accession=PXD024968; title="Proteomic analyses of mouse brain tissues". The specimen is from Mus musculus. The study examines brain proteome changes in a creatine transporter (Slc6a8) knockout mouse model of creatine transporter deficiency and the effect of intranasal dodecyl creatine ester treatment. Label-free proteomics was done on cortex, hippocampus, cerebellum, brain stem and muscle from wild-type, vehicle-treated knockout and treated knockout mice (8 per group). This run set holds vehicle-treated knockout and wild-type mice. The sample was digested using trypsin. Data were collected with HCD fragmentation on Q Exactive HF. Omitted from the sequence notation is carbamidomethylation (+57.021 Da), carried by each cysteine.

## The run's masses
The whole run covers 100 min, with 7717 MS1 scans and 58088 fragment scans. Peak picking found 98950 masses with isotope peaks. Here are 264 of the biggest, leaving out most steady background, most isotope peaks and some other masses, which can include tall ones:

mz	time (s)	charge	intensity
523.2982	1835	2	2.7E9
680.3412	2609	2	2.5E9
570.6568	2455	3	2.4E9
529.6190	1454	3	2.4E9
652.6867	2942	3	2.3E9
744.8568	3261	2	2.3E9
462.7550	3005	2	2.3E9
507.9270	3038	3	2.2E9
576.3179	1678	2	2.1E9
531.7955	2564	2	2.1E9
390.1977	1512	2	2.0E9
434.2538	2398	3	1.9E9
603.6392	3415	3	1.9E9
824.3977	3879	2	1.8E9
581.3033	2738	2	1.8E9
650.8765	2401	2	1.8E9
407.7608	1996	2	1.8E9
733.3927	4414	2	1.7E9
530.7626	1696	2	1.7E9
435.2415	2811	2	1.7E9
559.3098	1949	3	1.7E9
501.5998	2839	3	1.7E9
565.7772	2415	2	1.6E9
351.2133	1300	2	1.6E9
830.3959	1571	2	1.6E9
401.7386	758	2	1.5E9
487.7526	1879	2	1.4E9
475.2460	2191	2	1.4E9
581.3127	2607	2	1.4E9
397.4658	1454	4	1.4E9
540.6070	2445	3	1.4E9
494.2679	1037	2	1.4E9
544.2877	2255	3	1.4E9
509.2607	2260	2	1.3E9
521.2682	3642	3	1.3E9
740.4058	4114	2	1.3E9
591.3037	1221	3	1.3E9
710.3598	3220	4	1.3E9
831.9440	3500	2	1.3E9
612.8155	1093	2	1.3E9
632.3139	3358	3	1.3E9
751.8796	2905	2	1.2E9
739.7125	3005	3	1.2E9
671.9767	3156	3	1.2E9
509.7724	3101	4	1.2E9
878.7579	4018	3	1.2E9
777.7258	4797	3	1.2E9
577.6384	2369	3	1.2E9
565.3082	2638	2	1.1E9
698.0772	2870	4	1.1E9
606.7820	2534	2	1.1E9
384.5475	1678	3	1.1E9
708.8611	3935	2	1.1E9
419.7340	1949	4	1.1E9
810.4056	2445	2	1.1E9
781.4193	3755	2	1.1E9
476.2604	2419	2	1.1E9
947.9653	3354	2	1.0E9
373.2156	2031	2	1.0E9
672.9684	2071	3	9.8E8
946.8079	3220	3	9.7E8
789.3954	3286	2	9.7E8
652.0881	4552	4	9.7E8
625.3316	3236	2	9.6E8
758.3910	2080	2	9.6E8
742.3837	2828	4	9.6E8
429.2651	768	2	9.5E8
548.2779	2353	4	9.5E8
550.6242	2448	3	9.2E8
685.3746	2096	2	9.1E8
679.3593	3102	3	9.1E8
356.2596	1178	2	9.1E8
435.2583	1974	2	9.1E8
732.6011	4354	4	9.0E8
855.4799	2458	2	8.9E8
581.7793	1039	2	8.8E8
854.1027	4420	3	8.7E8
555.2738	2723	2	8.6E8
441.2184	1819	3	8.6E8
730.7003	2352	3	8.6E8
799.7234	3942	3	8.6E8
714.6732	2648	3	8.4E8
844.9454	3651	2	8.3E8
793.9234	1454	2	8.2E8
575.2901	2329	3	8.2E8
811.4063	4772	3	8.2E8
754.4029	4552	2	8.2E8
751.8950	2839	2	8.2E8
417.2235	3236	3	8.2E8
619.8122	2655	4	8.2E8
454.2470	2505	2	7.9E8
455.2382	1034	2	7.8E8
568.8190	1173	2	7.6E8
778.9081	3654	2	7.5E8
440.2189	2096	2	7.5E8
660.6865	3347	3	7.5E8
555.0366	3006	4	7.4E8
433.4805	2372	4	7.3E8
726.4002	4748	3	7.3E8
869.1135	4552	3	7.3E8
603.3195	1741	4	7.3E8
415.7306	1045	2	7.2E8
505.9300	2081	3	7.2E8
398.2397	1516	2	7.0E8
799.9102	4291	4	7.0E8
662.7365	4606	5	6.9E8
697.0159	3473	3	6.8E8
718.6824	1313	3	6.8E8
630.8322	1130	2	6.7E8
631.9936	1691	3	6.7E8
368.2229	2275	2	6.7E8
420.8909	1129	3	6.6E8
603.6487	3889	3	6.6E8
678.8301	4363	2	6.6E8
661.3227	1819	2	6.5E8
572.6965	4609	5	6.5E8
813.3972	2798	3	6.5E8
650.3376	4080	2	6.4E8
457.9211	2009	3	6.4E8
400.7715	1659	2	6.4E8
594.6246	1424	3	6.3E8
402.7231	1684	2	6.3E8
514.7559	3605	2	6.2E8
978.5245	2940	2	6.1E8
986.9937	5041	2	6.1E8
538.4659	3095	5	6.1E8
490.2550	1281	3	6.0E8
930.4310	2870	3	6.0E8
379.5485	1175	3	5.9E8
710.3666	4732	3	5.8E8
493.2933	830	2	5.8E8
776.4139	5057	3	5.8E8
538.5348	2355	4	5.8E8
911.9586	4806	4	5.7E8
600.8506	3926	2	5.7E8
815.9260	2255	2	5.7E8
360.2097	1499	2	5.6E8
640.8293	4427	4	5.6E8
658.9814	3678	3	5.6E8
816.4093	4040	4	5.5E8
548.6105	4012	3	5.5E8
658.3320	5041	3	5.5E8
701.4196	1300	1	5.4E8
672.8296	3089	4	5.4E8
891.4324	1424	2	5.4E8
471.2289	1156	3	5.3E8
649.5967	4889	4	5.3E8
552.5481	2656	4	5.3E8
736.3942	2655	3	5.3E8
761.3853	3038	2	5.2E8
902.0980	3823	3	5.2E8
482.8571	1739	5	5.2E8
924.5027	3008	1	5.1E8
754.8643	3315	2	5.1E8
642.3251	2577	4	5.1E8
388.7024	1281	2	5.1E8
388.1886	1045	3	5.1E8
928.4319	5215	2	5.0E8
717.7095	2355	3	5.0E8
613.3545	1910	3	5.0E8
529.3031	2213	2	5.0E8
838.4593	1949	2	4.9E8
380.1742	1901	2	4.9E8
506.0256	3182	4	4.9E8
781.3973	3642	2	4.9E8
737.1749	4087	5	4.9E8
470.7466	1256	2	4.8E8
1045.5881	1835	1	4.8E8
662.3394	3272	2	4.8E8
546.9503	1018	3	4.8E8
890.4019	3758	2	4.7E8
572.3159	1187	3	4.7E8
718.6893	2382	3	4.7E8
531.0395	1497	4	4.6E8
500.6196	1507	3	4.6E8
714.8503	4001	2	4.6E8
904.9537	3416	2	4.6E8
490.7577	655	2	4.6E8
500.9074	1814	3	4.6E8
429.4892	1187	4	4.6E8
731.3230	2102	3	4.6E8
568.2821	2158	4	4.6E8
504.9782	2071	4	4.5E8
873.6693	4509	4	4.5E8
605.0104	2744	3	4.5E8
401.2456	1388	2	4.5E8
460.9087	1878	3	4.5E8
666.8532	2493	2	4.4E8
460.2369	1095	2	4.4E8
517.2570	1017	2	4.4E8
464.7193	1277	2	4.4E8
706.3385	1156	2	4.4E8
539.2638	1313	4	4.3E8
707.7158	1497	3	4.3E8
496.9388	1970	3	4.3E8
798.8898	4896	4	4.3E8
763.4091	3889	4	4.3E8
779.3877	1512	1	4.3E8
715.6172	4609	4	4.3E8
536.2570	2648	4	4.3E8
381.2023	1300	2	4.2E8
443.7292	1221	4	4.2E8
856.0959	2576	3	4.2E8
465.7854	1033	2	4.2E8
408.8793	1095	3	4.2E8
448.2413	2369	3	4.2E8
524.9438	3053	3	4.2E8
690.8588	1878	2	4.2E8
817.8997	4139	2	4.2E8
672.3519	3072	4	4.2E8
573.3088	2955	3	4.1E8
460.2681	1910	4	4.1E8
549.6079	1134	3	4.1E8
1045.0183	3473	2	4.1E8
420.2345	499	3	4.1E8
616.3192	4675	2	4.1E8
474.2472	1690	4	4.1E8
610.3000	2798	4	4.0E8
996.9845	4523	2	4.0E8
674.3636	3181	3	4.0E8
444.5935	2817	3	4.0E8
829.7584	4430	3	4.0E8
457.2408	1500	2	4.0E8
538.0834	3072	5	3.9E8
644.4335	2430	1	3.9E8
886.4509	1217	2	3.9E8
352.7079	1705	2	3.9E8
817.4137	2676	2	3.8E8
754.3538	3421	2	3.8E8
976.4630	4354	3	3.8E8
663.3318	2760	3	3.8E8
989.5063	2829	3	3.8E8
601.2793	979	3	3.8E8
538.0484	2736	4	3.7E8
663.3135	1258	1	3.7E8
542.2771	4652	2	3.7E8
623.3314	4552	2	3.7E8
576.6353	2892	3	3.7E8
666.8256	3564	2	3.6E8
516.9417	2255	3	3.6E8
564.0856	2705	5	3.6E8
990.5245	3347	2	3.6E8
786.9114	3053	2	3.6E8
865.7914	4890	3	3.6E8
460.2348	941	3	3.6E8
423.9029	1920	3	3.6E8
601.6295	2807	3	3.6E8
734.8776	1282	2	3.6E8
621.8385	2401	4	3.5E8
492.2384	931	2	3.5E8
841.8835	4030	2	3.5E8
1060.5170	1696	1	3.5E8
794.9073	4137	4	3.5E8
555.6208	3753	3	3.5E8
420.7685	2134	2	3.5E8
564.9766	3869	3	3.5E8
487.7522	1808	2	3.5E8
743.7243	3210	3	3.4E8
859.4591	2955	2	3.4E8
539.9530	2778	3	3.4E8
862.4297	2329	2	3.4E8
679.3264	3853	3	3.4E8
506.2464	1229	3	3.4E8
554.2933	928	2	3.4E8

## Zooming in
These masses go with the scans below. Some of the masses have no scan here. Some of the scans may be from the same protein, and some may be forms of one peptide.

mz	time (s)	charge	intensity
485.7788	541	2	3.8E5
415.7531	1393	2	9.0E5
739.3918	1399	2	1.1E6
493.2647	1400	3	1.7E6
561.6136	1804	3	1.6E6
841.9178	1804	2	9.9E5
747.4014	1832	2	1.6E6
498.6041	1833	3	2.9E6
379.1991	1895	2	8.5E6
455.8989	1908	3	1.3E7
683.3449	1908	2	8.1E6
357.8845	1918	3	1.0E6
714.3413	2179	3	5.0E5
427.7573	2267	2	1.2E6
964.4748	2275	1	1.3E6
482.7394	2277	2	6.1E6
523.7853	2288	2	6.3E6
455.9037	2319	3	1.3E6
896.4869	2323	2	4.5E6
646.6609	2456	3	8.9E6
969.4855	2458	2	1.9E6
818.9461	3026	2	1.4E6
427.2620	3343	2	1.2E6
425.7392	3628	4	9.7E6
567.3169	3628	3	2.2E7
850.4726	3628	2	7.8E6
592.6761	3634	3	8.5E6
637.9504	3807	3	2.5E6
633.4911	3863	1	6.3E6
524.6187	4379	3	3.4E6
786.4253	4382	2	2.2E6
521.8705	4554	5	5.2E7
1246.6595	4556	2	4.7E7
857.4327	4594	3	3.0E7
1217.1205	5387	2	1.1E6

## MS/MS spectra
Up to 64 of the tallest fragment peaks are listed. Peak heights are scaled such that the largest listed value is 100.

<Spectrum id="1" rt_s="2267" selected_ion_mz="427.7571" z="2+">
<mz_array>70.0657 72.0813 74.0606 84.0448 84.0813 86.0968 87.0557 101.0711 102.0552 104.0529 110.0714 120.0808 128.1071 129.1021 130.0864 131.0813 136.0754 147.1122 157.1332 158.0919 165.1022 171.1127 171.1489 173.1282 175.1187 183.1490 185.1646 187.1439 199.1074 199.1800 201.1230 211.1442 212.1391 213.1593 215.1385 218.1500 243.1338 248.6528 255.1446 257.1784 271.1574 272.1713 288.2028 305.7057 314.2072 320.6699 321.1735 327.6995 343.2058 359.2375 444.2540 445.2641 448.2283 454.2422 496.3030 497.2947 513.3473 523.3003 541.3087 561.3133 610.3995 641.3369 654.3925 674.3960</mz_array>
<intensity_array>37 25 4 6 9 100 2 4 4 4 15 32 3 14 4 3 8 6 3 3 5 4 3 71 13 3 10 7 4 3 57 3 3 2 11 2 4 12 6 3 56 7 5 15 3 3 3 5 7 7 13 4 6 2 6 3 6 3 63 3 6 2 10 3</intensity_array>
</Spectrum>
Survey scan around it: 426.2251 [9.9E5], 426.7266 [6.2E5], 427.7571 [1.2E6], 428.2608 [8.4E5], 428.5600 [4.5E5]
Best candidate: SILPTAPR, probability 99%
Peak identities:
- Imm-P, 70.0657
- Imm-T, 74.0606
- Imm-L/I, 86.0968
- y1-NH3, 158.0919
- int. PT-CO, 171.1127
- a2, 173.1282
- y1, 175.1187
- int. LP-CO, 183.1490
- int. PT, 199.1074
- b2, 201.1230
- int. LP, 211.1442
- y2-NH3, 255.1446
- y5(2+), 271.1574
- y2, 272.1713
- b3, 314.2072
- y6(2+), 327.6995
- y3, 343.2058
- y4, 444.2540
- y5-H2O, 523.3003
- y5, 541.3087
- y6, 654.3925

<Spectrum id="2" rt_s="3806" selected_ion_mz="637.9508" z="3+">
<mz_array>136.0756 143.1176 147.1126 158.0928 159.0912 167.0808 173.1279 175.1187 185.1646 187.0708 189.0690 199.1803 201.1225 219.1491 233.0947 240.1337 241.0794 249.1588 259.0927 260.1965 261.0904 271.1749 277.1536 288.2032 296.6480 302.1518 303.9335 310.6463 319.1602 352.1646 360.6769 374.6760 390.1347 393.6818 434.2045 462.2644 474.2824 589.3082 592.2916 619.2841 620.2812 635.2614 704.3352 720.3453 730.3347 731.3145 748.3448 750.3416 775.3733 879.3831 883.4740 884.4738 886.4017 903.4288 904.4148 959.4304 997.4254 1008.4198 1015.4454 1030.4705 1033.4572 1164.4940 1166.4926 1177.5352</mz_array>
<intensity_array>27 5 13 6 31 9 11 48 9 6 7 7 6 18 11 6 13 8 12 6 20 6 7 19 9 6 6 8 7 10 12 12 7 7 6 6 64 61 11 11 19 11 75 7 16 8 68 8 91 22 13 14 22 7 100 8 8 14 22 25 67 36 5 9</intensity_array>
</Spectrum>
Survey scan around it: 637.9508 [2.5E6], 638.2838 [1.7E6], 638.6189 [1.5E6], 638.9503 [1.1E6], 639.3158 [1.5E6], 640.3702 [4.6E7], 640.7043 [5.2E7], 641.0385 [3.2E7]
Best candidate: no reliable match

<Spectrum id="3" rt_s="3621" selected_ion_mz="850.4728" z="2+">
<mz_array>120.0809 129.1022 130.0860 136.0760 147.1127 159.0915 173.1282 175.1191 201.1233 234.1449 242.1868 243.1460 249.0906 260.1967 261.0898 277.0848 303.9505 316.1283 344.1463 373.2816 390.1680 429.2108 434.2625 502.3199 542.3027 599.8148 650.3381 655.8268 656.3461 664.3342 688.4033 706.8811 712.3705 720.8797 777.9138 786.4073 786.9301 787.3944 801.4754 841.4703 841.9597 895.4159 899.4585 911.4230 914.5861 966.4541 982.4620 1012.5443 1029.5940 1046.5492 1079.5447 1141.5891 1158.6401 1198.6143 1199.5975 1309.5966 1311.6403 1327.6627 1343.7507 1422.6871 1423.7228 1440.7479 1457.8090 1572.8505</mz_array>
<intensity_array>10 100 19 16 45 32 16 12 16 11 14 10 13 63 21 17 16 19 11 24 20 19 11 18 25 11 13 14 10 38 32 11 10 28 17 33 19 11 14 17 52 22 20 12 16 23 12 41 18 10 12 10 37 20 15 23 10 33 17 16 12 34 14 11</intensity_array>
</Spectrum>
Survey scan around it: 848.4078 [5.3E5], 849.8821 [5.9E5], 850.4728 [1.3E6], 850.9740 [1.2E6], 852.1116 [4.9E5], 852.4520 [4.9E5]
Best candidate: KNNGKEDLIWEILK, probability 99%
Peak identities:
- y1-H2O, 129.1022
- y1-NH3, 130.0860
- y1, 147.1127
- Imm-W, 159.0915
- y2-H2O, 242.1868
- b2, 243.1460
- y2, 260.1967
- int. WE, 316.1283
- y3, 373.2816
- int. IWE, 429.2108
- y4, 502.3199
- b5, 542.3027
- b10(2+), 599.8148
- b11-NH3(2+), 655.8268
- b11(2+), 664.3342
- y5, 688.4033
- b12-NH3(2+), 712.3705
- b12(2+), 720.8797
- y13-NH3(2+), 777.9138
- y6, 801.4754
- prec-H2O(2+), 841.4703
- prec-NH3(2+), 841.9597
- b8, 899.4585
- b9, 1012.5443
- y8, 1029.5940
- y9, 1158.6401
- b10, 1198.6143
- b11, 1327.6627
- y11, 1343.7507
- b12-NH3, 1423.7228
- b12, 1440.7479
- y12, 1457.8090

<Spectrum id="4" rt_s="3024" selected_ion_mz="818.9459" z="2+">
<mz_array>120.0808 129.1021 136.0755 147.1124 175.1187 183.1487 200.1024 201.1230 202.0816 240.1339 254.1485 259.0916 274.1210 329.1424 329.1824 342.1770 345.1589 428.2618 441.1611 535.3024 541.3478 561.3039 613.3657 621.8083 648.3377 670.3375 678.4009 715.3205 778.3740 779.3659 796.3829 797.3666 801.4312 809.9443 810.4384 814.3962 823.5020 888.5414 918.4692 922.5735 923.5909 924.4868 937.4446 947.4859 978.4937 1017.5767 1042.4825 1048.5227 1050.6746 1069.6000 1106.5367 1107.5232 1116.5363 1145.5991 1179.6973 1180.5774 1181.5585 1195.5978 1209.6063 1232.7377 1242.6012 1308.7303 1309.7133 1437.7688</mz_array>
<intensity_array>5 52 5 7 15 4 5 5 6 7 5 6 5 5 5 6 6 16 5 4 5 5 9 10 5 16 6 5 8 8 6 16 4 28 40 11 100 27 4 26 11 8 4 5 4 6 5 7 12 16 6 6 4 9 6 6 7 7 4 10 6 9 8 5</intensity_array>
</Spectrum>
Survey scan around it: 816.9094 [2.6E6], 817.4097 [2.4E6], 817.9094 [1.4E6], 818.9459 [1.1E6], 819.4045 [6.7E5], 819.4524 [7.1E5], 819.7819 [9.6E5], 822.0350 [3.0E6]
Best candidate: QAEEEKVPLPELVR, probability 99%
Peak identities:
- y1, 175.1187
- b2, 200.1024
- int. EE, 259.0916
- b3, 329.1424
- b4-NH3, 441.1611
- b10(2+), 561.3039
- y5, 613.3657
- b6, 715.3205
- b7-H2O, 796.3829
- b7-NH3, 797.3666
- prec-H2O(2+), 809.9443
- prec-NH3(2+), 810.4384
- b7, 814.3962
- y7, 823.5020
- y8, 922.5735
- y9, 1050.6746
- y10, 1179.6973
- y11, 1308.7303
- y12, 1437.7688

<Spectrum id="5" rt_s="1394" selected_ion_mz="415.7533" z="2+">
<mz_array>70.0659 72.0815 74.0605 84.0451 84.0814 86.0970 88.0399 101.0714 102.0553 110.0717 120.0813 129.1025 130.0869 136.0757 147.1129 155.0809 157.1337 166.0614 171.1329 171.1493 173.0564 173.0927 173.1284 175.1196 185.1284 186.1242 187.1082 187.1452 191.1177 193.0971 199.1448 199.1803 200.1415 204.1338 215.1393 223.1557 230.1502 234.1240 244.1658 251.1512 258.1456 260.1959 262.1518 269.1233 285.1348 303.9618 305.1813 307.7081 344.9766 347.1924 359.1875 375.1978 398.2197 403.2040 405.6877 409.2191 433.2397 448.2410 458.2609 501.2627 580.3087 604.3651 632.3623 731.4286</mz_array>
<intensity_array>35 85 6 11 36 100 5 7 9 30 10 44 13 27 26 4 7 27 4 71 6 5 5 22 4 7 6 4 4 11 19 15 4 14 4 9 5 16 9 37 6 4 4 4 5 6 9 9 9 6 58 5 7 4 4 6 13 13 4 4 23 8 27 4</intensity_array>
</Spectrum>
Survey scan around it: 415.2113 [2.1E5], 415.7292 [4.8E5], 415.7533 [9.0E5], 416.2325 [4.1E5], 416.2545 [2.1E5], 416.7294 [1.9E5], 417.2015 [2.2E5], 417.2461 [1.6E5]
Best candidate: VVAITAEK, probability 99%
Peak identities:
- Imm-V, 72.0815
- Imm-T, 74.0605
- Imm-E-H2O, 84.0451
- Imm-K-NH3, 84.0814
- Imm-L/I, 86.0970
- Imm-E, 102.0553
- y1-H2O, 129.1025
- y1-NH3, 130.0869
- y1, 147.1129
- a2, 171.1493
- b2, 199.1448
- y2-H2O, 258.1456
- y3, 347.1924
- y4, 448.2410
- y6, 632.3623
- y7, 731.4286
Probable second peptide in the scan: IHFGATGK, 2+, precursor 415.73. Ions: y2 204.1338, b2 251.1512, y3 305.1813, b3 398.2197, y5 433.2397, y6 580.3087

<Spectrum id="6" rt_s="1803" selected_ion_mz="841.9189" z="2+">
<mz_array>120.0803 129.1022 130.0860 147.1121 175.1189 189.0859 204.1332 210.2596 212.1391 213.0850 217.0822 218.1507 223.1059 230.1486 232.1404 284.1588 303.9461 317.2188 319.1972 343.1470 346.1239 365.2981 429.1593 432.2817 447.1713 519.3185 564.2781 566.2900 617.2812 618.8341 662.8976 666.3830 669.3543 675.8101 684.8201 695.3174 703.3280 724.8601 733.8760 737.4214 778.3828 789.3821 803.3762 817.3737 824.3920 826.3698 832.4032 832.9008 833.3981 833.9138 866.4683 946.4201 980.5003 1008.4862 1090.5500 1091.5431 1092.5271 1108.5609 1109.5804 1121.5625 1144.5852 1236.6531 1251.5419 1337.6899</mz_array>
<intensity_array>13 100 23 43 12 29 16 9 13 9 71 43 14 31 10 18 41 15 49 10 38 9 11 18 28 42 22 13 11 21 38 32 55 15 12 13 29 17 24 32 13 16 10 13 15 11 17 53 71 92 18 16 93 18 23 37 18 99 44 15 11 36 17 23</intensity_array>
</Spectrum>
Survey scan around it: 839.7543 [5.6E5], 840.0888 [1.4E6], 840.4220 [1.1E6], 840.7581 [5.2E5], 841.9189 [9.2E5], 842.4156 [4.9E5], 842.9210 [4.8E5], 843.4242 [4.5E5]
Best candidate: SEETKQNEAFSLTAK, probability 99%
Peak identities:
- Imm-F, 120.0803
- y1-H2O, 129.1022
- y1-NH3, 130.0860
- y1, 147.1121
- a2, 189.0859
- int. TK-H2O, 212.1391
- b2, 217.0822
- y2, 218.1507
- int. TK, 230.1486
- y3, 319.1972
- b3, 346.1239
- b4-H2O, 429.1593
- y4, 432.2817
- b4, 447.1713
- y5, 519.3185
- b11-H2O(2+), 617.2812
- y11(2+), 618.8341
- y6, 666.3830
- y12(2+), 669.3543
- b6, 703.3280
- y13-H2O(2+), 724.8601
- y13(2+), 733.8760
- y7, 737.4214
- y14-H2O(2+), 789.3821
- b7, 817.3737
- prec-H2O(2+), 832.9008
- prec-NH3(2+), 833.3981
- y8, 866.4683
- b8, 946.4201
- y9, 980.5003
- y10-H2O, 1090.5500
- y10-NH3, 1091.5431
- y10, 1108.5609
- y11, 1236.6531
- b11, 1251.5419
- y12, 1337.6899

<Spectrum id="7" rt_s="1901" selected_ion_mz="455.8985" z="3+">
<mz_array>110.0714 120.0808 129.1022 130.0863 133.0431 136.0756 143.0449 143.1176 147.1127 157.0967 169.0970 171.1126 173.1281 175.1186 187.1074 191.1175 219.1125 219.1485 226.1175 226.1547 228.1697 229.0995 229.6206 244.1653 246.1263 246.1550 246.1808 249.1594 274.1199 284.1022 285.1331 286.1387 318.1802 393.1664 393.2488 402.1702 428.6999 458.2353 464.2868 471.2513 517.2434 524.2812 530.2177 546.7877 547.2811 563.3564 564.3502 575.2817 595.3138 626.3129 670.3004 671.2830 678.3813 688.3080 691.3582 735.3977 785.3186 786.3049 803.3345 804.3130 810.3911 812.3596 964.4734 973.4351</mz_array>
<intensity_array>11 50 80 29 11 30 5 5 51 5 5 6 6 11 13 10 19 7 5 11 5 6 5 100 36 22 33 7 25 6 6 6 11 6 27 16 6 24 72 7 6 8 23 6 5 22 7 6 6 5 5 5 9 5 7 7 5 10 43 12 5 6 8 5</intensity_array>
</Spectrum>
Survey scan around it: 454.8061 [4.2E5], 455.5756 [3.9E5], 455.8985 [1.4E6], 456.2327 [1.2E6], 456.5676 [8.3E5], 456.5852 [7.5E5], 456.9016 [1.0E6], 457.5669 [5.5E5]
Best candidate: CLKDGGGDVAFVK, probability 99%
Peak identities:
- Imm-F, 120.0808
- y1-H2O, 129.1022
- y1-NH3, 130.0863
- a1, 133.0431
- int. VA-CO, 143.1176
- y1, 147.1127
- int. VA, 171.1126
- int. AF-CO, 191.1175
- int. AF, 219.1125
- y2-H2O, 228.1697
- a2, 246.1263
- y2, 246.1808
- b2, 274.1199
- int. DVA, 286.1387
- int. VAF, 318.1802
- b8-H2O(2+), 393.1664
- y3, 393.2488
- b8(2+), 402.1702
- y4, 464.2868
- b4, 517.2434
- y11(2+), 546.7877
- y5, 563.3564
- b7-H2O, 670.3004
- b7-NH3, 671.2830
- y6, 678.3813
- b7, 688.3080
- y7, 735.3977
- b8-H2O, 785.3186
- b8-NH3, 786.3049
- b8, 803.3345
- y10, 964.4734
- b10, 973.4351

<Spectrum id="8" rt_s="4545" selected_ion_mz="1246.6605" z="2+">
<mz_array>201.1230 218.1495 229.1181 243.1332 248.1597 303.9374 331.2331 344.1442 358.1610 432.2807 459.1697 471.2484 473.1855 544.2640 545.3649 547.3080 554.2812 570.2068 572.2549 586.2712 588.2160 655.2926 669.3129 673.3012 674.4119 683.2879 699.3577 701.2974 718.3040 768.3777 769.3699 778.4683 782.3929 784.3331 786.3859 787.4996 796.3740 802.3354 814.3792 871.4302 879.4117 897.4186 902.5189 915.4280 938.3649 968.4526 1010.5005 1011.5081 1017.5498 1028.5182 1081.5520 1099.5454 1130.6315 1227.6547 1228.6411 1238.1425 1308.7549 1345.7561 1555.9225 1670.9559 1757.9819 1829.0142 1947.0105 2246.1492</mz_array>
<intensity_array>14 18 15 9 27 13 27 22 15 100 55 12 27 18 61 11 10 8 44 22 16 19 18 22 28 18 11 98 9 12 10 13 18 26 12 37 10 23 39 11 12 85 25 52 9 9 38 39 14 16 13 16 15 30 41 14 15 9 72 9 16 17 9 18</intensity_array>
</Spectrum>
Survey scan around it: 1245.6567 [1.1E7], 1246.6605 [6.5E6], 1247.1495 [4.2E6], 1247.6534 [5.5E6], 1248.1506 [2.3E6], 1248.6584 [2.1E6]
Best candidate: not identified
Some peaks fit a peptide that may have been co-isolated: EATESFASDPILYRPVAVALDTK, 2+, precursor 1247.15. Ions: y2 248.1597, y5 547.3080, y14 1555.9225, y15 1670.9559, y16 1757.9819, y17 1829.0142

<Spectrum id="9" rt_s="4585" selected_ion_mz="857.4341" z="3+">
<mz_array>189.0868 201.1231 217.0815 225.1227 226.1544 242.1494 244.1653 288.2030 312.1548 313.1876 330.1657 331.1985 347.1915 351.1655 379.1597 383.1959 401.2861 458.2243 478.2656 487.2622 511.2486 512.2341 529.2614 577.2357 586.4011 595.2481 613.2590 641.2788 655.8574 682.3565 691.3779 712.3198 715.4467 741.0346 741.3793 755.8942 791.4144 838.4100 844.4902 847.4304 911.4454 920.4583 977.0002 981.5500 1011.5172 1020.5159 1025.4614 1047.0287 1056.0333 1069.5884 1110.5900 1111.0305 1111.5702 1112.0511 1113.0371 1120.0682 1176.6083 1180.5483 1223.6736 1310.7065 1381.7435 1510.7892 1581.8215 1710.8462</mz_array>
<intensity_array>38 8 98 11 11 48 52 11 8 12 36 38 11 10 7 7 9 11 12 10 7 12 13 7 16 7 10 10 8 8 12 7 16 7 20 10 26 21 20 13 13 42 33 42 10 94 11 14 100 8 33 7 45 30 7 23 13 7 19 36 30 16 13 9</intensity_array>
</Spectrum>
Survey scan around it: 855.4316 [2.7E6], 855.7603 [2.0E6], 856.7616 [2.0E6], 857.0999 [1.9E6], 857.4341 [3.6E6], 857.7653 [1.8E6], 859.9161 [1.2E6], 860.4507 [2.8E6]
Best candidate: unassigned
Some peaks fit a peptide that may have been co-isolated: SELQASLEEAEASLEHEEGKILR, 3+, precursor 856.76. Ions: b2 217.0815, y2 288.2030, b3 330.1657, y3 401.2861, b4 458.2243, b5 529.2614, y5 586.4011, y6 715.4467, y7 844.4902, y8 981.5500, y9 1110.5900, y10 1223.6736, y11 1310.7065, y12 1381.7435, y13 1510.7892, y14 1581.8215

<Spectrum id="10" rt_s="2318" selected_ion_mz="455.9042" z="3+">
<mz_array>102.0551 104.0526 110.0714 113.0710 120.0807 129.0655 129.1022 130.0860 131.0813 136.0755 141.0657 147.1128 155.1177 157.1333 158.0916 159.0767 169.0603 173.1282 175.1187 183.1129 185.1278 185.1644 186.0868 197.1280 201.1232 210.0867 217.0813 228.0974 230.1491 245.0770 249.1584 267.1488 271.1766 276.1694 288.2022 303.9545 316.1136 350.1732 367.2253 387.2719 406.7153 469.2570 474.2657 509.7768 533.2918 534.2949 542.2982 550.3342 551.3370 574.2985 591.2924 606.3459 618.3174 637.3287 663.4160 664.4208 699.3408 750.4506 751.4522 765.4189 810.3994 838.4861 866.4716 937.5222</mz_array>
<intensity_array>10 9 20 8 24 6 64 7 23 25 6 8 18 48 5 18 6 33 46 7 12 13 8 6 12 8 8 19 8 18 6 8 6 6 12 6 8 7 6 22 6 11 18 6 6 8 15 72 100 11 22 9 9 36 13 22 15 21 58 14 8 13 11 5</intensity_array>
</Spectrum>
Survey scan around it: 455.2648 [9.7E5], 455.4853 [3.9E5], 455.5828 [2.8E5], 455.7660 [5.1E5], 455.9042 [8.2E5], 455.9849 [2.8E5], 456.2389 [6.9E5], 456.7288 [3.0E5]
Best candidate: ALDEATKYALDR, probability 98%
Peak identities:
- Imm-E, 102.0551
- Imm-Y, 136.0755
- a2, 157.1333
- y1-NH3, 158.0916
- y1, 175.1187
- b2, 185.1278
- int. DEA, 316.1136
- y8(2+), 469.2570
- y4, 474.2657
- y10(2+), 591.2924
- y5, 637.3287
- y6, 765.4189
- y7, 866.4716

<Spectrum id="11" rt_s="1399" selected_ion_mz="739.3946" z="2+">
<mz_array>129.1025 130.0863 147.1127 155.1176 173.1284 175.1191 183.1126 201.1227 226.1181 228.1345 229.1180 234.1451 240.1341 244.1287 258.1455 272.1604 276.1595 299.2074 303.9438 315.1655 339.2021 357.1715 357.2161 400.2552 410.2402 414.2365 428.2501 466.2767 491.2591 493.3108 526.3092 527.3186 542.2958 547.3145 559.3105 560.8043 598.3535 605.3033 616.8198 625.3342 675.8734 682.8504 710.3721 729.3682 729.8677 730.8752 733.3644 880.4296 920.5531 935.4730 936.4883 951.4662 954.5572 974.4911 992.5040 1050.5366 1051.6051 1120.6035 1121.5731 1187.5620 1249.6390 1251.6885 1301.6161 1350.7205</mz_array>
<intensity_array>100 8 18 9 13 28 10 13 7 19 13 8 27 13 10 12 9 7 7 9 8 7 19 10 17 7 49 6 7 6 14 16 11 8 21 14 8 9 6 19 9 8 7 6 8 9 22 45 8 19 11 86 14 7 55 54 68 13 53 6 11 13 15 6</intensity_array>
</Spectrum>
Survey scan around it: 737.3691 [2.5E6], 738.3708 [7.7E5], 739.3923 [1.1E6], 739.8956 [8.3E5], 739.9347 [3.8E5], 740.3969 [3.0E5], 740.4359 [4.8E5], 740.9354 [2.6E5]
Best candidate: IDKAVAFQNSQTR, probability 99%
Peak identities:
- y1, 175.1191
- a2, 201.1227
- b2, 229.1180
- int. DK, 244.1287
- int. KAV, 299.2074
- int. DKA, 315.1655
- b3-H2O, 339.2021
- b3, 357.2161
- a4, 400.2552
- b4-H2O, 410.2402
- int. DKAV, 414.2365
- b4, 428.2501
- y4, 491.2591
- b5, 527.3186
- b6, 598.3535
- y5, 605.3033
- y11-NH3(2+), 616.8198
- y11(2+), 625.3342
- y12(2+), 682.8504
- prec-NH3(2+), 730.8752
- y6, 733.3644
- y7, 880.4296
- y8, 951.4662
- y9, 1050.5366
- y10, 1121.5731

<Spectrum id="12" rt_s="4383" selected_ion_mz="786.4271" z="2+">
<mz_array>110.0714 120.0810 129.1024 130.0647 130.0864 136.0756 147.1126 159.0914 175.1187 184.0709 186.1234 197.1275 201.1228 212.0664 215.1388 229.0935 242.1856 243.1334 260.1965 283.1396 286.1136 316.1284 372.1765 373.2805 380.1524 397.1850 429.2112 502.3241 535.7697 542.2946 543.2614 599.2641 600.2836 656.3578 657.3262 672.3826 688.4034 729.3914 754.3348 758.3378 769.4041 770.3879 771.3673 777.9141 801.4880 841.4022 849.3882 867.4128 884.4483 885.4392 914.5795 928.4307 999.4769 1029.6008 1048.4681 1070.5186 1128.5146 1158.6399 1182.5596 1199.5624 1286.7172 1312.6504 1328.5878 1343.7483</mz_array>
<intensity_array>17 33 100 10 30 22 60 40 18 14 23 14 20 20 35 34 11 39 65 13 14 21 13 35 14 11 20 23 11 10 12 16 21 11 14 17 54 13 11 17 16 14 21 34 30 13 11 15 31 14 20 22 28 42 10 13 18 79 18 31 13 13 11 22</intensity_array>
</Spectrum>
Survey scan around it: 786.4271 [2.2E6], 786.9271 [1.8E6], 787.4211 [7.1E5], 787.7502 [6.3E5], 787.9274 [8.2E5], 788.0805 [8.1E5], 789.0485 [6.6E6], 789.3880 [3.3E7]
Compared with scan 3, this peptide measures about 128.09 Da lighter. Recurring here: that scan's y2, y3, y4, y5, y6, y8, y9 and y11. Moved by the same mass, divided by the ion's charge: that scan's b8 to 771.3673 (b7 here), b9 to 884.4483 (b8 here), b10 to 1070.5186 (b9 here), b10(2+) to 535.7697 (b9(2+) here), b11 to 1199.5624 (b10 here).
Best candidate: NNGKEDLIWEILK, probability 99%
Peak identities:
- y1-H2O, 129.1024
- y1-NH3, 130.0864
- y1, 147.1126
- Imm-W, 159.0914
- int. GK, 186.1234
- b2-NH3, 212.0664
- int. EI-CO, 215.1388
- b2, 229.0935
- y2-H2O, 242.1856
- int. EI, 243.1334
- y2, 260.1965
- b3, 286.1136
- int. WE, 316.1284
- y3, 373.2805
- b4-NH3, 397.1850
- int. IWE, 429.2112
- y4, 502.3241
- b9(2+), 535.7697
- int. LIWE, 542.2946
- b5, 543.2614
- b10(2+), 600.2836
- y11(2+), 672.3826
- y5, 688.4034
- y12(2+), 729.3914
- b7-NH3, 754.3348
- b7, 771.3673
- prec-NH3(2+), 777.9141
- y6, 801.4880
- b8-NH3, 867.4128
- b8, 884.4483
- y7, 914.5795
- y8, 1029.6008
- b9, 1070.5186
- y9, 1158.6399
- b10-NH3, 1182.5596
- b10, 1199.5624
- y10, 1286.7172
- b11, 1312.6504
- y11, 1343.7483

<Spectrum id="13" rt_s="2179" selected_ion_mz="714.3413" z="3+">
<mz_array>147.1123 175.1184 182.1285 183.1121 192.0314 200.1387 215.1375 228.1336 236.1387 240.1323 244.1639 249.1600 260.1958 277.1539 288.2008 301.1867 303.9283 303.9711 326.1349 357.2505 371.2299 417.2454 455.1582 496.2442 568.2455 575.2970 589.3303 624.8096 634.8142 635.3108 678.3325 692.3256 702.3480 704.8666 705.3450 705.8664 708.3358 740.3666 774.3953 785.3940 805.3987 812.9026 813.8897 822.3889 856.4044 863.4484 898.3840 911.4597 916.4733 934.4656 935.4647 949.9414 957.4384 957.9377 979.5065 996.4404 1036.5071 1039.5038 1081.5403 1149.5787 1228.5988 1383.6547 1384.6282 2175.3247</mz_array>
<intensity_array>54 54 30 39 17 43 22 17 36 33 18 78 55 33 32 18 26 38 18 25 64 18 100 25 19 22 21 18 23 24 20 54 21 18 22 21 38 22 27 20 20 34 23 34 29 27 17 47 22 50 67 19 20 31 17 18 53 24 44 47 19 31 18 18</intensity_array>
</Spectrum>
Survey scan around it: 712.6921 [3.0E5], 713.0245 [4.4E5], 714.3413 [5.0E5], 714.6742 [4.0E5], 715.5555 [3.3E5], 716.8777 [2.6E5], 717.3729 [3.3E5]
Best candidate: QVDSSGAIDTQQHEEVELR, probability 99%
Peak identities:
- y1, 175.1184
- a2, 200.1387
- b2, 228.1336
- y2, 288.2008
- b3-NH3, 326.1349
- y3, 417.2454
- y9-H2O(2+), 575.2970
- y10(2+), 634.8142
- y10(2+) iso1, 635.3108
- y11(2+), 692.3256
- prec-H2O(3+), 708.3358
- b8-H2O, 740.3666
- y6, 774.3953
- y14(2+), 812.9026
- y15(2+), 856.4044
- y7, 911.4597
- y17(2+), 957.4384
- y17(2+) iso1, 957.9377
- y8, 1039.5038
- y9-H2O, 1149.5787
- y11, 1383.6547

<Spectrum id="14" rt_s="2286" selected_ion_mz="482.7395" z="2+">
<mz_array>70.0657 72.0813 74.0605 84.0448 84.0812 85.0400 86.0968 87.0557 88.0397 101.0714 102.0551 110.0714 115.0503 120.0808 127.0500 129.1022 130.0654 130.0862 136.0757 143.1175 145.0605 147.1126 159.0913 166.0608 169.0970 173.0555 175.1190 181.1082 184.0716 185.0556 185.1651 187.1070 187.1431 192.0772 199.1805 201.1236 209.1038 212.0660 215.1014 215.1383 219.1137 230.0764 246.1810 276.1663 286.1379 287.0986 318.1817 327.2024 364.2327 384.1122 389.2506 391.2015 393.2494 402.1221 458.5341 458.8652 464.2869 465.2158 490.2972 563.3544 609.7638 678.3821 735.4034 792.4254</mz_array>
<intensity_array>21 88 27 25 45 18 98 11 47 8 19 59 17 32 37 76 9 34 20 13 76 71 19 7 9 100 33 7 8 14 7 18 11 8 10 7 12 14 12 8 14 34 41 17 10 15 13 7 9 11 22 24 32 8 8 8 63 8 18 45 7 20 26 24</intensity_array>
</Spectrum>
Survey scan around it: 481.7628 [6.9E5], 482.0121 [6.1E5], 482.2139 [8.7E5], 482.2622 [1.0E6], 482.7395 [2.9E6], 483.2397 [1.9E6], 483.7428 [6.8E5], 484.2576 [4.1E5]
Against scan 7, this peptide measures about 401.21 Da lighter. Recurring here: that scan's y1, y2, y3, y4, y5, y6 and y7. Moved by the same mass: that scan's b7 to 287.0986 (b4 here), b8 to 402.1221 (b5 here).
Best candidate: DGGGDVAFVK, probability 99%
Peak identities:
- Imm-V, 72.0813
- Imm-K-NH3, 84.0812
- int. GG-CO, 87.0557
- a1, 88.0397
- int. GG, 115.0503
- Imm-F, 120.0808
- y1-H2O, 129.1022
- y1-NH3, 130.0862
- a2, 145.0605
- y1, 147.1126
- b2, 173.0555
- int. DV-CO, 187.1070
- b3-H2O, 212.0660
- int. DV, 215.1014
- int. AF, 219.1137
- b3, 230.0764
- y2, 246.1810
- int. DVA, 286.1379
- b4, 287.0986
- int. VAF, 318.1817
- b5-H2O, 384.1122
- y3, 393.2494
- b5, 402.1221
- y4, 464.2869
- y5, 563.3544
- y6, 678.3821
- y7, 735.4034
- y8, 792.4254

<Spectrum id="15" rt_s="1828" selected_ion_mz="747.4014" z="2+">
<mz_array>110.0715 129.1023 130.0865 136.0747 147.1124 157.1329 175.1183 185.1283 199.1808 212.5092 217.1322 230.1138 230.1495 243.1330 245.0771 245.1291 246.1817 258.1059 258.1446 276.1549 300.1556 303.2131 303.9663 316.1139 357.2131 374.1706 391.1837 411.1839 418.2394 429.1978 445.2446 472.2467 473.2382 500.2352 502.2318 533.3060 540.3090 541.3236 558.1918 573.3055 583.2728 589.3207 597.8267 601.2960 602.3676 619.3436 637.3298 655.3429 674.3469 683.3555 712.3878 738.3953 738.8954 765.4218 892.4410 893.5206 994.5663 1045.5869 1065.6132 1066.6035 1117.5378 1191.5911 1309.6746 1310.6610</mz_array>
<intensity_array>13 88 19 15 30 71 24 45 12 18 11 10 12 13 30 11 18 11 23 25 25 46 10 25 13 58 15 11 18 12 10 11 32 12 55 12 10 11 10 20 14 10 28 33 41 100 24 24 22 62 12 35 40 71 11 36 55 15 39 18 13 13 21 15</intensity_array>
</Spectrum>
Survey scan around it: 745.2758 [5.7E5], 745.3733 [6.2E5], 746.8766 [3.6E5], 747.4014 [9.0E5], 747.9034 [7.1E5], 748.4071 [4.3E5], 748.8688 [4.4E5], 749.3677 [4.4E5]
Against scan 10, this peptide measures about 128.10 Da heavier. Shared peaks include scan 10's b2. Moved by the same mass: that scan's y1 to 303.2131 (y2 here), y4 to 602.3676 (y5 here), y5 to 765.4218 (y6 here), y6 to 893.5206 (y7 here), y7 to 994.5663 (y8 here).
Best candidate: ALDEATKYALDRK, probability 99%
Peak identities:
- y1-H2O, 129.1023
- y1-NH3, 130.0865
- Imm-Y, 136.0747
- y1, 147.1124
- a2, 157.1329
- b2, 185.1283
- int. TK, 230.1495
- int. DE, 245.0771
- b3, 300.1556
- y2, 303.2131
- int. DEA, 316.1139
- b4-H2O, 411.1839
- y3, 418.2394
- b4, 429.1978
- b9-H2O(2+), 473.2382
- b5, 500.2352
- y9(2+), 533.3060
- b6-H2O, 583.2728
- y10(2+), 597.8267
- y5, 602.3676
- y11(2+), 655.3429
- b12(2+), 674.3469
- prec-H2O(2+), 738.3953
- prec-NH3(2+), 738.8954
- y6, 765.4218
- b8, 892.4410
- y7, 893.5206
- y8, 994.5663
- y9, 1065.6132
- b11, 1191.5911
- y11, 1309.6746

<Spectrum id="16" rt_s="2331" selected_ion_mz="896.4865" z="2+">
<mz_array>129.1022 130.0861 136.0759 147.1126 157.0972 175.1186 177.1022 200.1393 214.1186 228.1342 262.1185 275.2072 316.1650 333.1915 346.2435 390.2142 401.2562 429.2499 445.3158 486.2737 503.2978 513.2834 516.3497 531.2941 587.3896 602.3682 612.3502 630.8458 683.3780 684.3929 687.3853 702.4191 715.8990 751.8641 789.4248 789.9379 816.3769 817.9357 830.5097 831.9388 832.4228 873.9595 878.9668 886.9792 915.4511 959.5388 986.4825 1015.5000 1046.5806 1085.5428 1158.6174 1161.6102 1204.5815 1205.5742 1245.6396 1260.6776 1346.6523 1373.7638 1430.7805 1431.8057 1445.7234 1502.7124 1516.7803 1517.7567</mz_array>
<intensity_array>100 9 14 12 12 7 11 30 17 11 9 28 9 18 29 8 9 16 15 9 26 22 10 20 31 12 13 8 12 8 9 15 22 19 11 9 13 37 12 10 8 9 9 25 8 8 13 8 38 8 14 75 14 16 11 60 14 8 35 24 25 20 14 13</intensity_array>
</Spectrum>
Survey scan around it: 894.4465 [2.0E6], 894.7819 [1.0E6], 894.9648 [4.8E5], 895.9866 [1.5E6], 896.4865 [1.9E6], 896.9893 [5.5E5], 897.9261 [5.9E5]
Best candidate: GVGFGLVDSEKDAAVAKK isolated at M+1, probability 90%
Peak identities:
- a2, 129.1022
- y1-NH3, 130.0861
- y1, 147.1126
- b2, 157.0972
- int. AK, 200.1393
- b3, 214.1186
- int. GFG, 262.1185
- y2, 275.2072
- y3, 346.2435
- y4, 445.3158
- a6, 503.2978
- b6-H2O, 513.2834
- y5, 516.3497
- b6, 531.2941
- y6, 587.3896
- b7-H2O, 612.3502
- y12(2+), 630.8458
- y7-H2O, 684.3929
- y13(2+), 687.3853
- y7, 702.4191
- y14(2+), 715.8990
- y15(2+), 789.4248
- y16(2+), 817.9357
- y8, 830.5097
- b9, 832.4228
- prec-H2O(2+), 886.9792
- y9, 959.5388
- y10, 1046.5806
- y11, 1161.6102
- b12, 1204.5815
- y12, 1260.6776
- b14, 1346.6523
- y13, 1373.7638
- y14, 1430.7805
- b15, 1445.7234
- b16, 1516.7803

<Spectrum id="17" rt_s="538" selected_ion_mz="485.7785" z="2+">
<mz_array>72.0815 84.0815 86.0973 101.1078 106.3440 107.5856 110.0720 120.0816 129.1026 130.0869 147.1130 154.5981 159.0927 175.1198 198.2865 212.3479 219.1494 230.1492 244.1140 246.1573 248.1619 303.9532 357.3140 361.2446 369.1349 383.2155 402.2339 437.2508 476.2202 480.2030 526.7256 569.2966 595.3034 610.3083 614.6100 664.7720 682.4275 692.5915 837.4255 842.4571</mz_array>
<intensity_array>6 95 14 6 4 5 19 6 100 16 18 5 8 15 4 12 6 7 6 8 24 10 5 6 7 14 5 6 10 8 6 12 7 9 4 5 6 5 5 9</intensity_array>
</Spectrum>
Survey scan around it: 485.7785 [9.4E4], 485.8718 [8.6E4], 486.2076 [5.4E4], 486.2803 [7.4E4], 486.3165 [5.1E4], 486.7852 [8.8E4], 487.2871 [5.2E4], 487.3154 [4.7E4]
Best candidate: KCAHILTK, probability 99%
Peak identities:
- Imm-K-NH3, 84.0815
- Imm-L/I, 86.0973
- a1, 101.1078
- Imm-H, 110.0720
- y1-H2O, 129.1026
- y1-NH3, 130.0869
- y1, 147.1130
- y2-H2O, 230.1492
- y2, 248.1619
- y3, 361.2446
- int. CAH, 369.1349
- b4-NH3, 480.2030
- b5, 610.3083
- y6, 682.4275
- y7, 842.4571

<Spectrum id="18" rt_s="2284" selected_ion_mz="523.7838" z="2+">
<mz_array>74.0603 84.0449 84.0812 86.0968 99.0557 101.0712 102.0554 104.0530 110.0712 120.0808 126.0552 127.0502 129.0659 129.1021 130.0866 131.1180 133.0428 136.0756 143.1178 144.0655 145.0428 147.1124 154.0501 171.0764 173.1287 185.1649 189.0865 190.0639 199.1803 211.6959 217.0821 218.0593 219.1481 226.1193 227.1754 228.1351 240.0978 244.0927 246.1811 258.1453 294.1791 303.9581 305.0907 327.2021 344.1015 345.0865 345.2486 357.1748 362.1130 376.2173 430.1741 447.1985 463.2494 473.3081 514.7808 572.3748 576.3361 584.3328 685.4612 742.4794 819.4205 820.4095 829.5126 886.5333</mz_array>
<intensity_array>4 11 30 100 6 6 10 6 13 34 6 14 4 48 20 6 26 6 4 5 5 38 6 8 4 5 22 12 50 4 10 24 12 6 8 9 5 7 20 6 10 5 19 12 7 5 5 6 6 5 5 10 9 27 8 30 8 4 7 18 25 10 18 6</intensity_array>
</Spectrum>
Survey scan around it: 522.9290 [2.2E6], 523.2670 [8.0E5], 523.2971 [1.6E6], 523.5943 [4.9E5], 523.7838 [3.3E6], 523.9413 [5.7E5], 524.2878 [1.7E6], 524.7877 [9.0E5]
Best candidate: CGSGIVGAVVK, probability 90%
Peak identities:
- Imm-K-NH3, 84.0812
- Imm-L/I, 86.0968
- int. GA-CO, 101.0712
- int. GA, 129.0659
- y1-H2O, 129.1021
- y1-NH3, 130.0866
- a1, 133.0428
- y1, 147.1124
- a2, 190.0639
- b2, 218.0593
- int. VGA, 228.1351
- y2, 246.1811
- int. SGI, 258.1453
- b3, 305.0907
- int. GIVG, 327.2021
- b4-H2O, 344.1015
- y3, 345.2486
- b4, 362.1130
- y5, 473.3081
- prec-H2O(2+), 514.7808
- y6, 572.3748
- y7, 685.4612
- y8, 742.4794
- y9, 829.5126
- y10, 886.5333

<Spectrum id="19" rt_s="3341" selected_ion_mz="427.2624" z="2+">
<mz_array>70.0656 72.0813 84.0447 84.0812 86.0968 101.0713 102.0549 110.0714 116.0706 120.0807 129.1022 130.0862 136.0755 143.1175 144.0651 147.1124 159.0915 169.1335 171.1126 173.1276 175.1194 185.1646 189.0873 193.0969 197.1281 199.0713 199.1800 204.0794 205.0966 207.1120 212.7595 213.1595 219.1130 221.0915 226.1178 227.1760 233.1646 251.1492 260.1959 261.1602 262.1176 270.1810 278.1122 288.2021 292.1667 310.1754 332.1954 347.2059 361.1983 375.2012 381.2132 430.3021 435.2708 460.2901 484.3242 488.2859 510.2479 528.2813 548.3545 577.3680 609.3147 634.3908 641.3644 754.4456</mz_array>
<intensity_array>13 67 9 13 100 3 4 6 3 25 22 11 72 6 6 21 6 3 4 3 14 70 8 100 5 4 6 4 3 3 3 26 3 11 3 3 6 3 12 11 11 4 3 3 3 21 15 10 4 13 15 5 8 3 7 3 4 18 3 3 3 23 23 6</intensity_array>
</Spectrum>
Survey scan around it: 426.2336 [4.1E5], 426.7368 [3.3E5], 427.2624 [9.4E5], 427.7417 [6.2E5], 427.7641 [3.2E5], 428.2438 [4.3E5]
Best candidate: VLIFAYK, probability 99%
Peak identities:
- Imm-V, 72.0813
- Imm-K-NH3, 84.0812
- Imm-L/I, 86.0968
- Imm-F, 120.0807
- y1-H2O, 129.1022
- y1-NH3, 130.0862
- Imm-Y, 136.0755
- y1, 147.1124
- a2, 185.1646
- int. LI-CO, 199.1800
- b2, 213.1595
- int. FA, 219.1130
- int. LI, 227.1760
- int. IF-CO, 233.1646
- int. IF, 261.1602
- y2-H2O, 292.1667
- y2, 310.1754
- int. IFA, 332.1954
- y3, 381.2132
- y4, 528.2813
- y5, 641.3644
- y6, 754.4456
Probable second peptide in the scan: GYGFGLIK, 2+, precursor 427.74. Ions: b2 221.0915, y2 260.1959, b3 278.1122, y4 430.3021, y5 577.3680, y6 634.3908

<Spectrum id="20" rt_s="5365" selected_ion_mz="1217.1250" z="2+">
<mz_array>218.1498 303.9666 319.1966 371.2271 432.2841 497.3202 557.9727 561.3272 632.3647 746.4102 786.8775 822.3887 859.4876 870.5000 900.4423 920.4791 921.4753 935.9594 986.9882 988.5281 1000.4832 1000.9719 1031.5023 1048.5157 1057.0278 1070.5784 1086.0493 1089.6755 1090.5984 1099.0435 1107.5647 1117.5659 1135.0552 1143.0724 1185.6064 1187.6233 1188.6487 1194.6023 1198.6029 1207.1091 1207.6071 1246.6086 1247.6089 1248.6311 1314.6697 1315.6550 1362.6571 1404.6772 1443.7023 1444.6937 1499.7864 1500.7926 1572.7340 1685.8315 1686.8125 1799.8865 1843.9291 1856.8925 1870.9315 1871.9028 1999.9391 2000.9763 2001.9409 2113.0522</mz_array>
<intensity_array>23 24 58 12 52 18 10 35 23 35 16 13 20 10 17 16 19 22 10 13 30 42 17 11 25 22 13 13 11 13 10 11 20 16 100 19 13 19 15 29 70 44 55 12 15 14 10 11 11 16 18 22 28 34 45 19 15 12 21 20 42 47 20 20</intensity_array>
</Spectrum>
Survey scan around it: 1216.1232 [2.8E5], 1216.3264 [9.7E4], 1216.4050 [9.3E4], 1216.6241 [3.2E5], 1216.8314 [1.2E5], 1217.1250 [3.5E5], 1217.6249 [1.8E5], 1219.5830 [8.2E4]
Best candidate: unknown
Some peaks fit a peptide that may have been co-isolated: IKELTERAEDEEEINAELTAK, 2+, precursor 1216.12. Ions: y2 218.1498, y3 319.1966, b3 371.2271, y4 432.2841, y5 561.3272, y6 632.3647, y8 859.4876, b7 870.5000, y9 988.5281, b9 1070.5784, y10 1117.5659, b10 1185.6064, y11 1246.6086, b12 1443.7023, b13 1572.7340, b14 1685.8315, b17 1999.9391

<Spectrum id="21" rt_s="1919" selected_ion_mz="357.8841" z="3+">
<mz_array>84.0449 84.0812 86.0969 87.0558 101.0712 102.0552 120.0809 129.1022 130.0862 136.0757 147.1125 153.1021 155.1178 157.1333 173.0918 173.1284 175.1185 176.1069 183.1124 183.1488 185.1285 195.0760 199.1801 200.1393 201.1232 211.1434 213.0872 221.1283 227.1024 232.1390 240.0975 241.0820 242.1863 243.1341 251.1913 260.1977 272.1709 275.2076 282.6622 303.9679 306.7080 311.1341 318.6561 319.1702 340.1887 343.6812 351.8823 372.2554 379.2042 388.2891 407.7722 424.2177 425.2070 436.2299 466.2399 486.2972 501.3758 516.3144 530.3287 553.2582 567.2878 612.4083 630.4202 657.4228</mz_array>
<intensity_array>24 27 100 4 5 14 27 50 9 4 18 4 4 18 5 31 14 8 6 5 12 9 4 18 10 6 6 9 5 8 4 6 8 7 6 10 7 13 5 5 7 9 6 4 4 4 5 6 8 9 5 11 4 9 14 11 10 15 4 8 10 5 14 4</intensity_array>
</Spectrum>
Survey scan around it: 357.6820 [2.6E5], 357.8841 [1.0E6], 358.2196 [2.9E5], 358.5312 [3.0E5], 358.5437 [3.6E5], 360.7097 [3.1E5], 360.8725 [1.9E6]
Best candidate: QEALELIKK, probability 99%
Peak identities:
- Imm-E-H2O, 84.0449
- Imm-K-NH3, 84.0812
- Imm-L/I, 86.0969
- a1, 101.0712
- Imm-E, 102.0552
- y1-H2O, 129.1022
- y1-NH3, 130.0862
- y1, 147.1125
- b2-H2O, 240.0975
- b2-NH3, 241.0820
- y4(2+), 251.1913
- y2, 275.2076
- y5-H2O(2+), 306.7080
- b3-H2O, 311.1341
- prec-H2O(3+), 351.8823
- y6(2+), 372.2554
- y3, 388.2891
- y7(2+), 407.7722
- b4-H2O, 424.2177
- b4-NH3, 425.2070
- y4, 501.3758
- b5-H2O, 553.2582
- y5-H2O, 612.4083
- y5, 630.4202

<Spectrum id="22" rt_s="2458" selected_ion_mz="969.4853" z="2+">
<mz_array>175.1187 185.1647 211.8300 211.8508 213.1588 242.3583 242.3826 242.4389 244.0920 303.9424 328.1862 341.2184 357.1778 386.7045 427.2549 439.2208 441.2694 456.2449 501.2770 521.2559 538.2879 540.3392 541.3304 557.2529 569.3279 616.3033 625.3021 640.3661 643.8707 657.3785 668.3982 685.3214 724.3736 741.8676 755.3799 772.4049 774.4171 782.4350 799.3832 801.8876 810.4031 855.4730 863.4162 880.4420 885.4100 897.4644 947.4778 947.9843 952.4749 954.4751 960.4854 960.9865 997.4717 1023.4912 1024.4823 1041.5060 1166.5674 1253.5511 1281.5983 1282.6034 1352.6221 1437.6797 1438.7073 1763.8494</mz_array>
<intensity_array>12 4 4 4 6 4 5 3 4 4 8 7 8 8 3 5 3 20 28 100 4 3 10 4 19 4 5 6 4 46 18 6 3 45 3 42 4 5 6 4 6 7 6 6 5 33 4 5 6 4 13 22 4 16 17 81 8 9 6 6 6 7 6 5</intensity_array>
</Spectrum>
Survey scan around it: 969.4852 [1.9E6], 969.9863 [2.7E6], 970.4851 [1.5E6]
Best candidate: VLQDLVNDGPDDRPAGTR, probability 99%
Peak identities:
- y1, 175.1187
- a2, 185.1647
- b2, 213.1588
- int. QD, 244.0920
- int. DLV, 328.1862
- b3, 341.2184
- int. LQD, 357.1778
- b4-NH3, 439.2208
- b4, 456.2449
- y5, 501.2770
- y10(2+), 521.2559
- a5, 541.3304
- b5, 569.3279
- y6, 657.3785
- b6, 668.3982
- y13(2+), 685.3214
- y14(2+), 741.8676
- y7-NH3, 755.3799
- y7, 772.4049
- b7, 782.4350
- y15(2+), 799.3832
- y16(2+), 863.4162
- b8-NH3, 880.4420
- b8, 897.4644
- prec-H2O(2+), 960.4854
- prec-H2O(2+) iso1, 960.9865
- y10-H2O, 1023.4912
- y10-NH3, 1024.4823
- y10, 1041.5060
- b11, 1166.5674
- y12-NH3, 1253.5511
- b12, 1281.5983
- b12 iso1, 1282.6034
- y13-NH3, 1352.6221
- b13, 1437.6797
- b17, 1763.8494

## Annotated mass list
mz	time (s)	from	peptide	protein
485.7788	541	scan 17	KCAHILTK	Copg1
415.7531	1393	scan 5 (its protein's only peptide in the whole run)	VVAITAEK	Cpped1 (rests on one peptide)
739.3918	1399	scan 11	IDKAVAFQNSQTR	Uqcrc2
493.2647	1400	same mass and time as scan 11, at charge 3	IDKAVAFQNSQTR	Uqcrc2
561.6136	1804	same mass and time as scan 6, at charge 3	SEETKQNEAFSLTAK	C3
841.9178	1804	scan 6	SEETKQNEAFSLTAK	C3
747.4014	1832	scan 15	ALDEATKYALDRK	Acadm
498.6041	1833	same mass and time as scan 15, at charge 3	ALDEATKYALDRK	Acadm
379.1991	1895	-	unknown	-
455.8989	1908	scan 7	CLKDGGGDVAFVK	Tf
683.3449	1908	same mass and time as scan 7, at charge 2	CLKDGGGDVAFVK	Tf
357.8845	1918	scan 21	QEALELIKK	C3
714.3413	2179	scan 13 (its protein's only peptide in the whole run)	QVDSSGAIDTQQHEEVELR	Ank1 (rests on one peptide)
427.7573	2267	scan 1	SILPTAPR	Eif4b
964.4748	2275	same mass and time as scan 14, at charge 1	DGGGDVAFVK	Tf
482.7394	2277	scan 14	DGGGDVAFVK	Tf
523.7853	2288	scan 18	CGSGIVGAVVK	Pdlim3
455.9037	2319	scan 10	ALDEATKYALDR	Acadm
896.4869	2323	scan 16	GVGFGLVDSEKDAAVAKK isolated at M+1	Casq1
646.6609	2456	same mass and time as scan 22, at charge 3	VLQDLVNDGPDDRPAGTR	Pdlim3
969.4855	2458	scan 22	VLQDLVNDGPDDRPAGTR	Pdlim3
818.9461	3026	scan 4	QAEEEKVPLPELVR	Usp5
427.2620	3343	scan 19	VLIFAYK	Tpp2
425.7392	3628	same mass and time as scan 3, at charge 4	KNNGKEDLIWEILK	Tf
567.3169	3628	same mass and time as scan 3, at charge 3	KNNGKEDLIWEILK	Tf
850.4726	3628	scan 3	KNNGKEDLIWEILK	Tf
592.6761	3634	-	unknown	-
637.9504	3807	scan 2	unknown	-
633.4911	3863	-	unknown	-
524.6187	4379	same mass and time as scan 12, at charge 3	NNGKEDLIWEILK	Tf
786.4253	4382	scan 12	NNGKEDLIWEILK	Tf
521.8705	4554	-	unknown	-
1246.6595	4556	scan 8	unknown	-
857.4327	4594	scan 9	unknown	-
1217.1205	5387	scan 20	unknown	-

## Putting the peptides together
- Scans 3, 7, 12 and 14: 4 peptides of Serotransferrin (Tf, Q921I1). These scans cover residues 213-225 and 274-287 of its 697 residues.
- Scans 6 and 21: 2 peptides of Complement C3 (C3, P01027). These scans cover residues 1043-1051 and 1321-1335 of its 1663 residues.
- Scans 10 and 15: 2 peptides of Medium-chain specific acyl-CoA dehydrogenase, mitochondrial (Acadm, P45952). These scans cover residues 295-307 of its 421 residues.
- Scans 18 and 22: 2 peptides of PDZ and LIM domain protein 3 (Pdlim3, A0A1B0GSX6). These scans cover residues 255-272 and 297-307 of its 364 residues.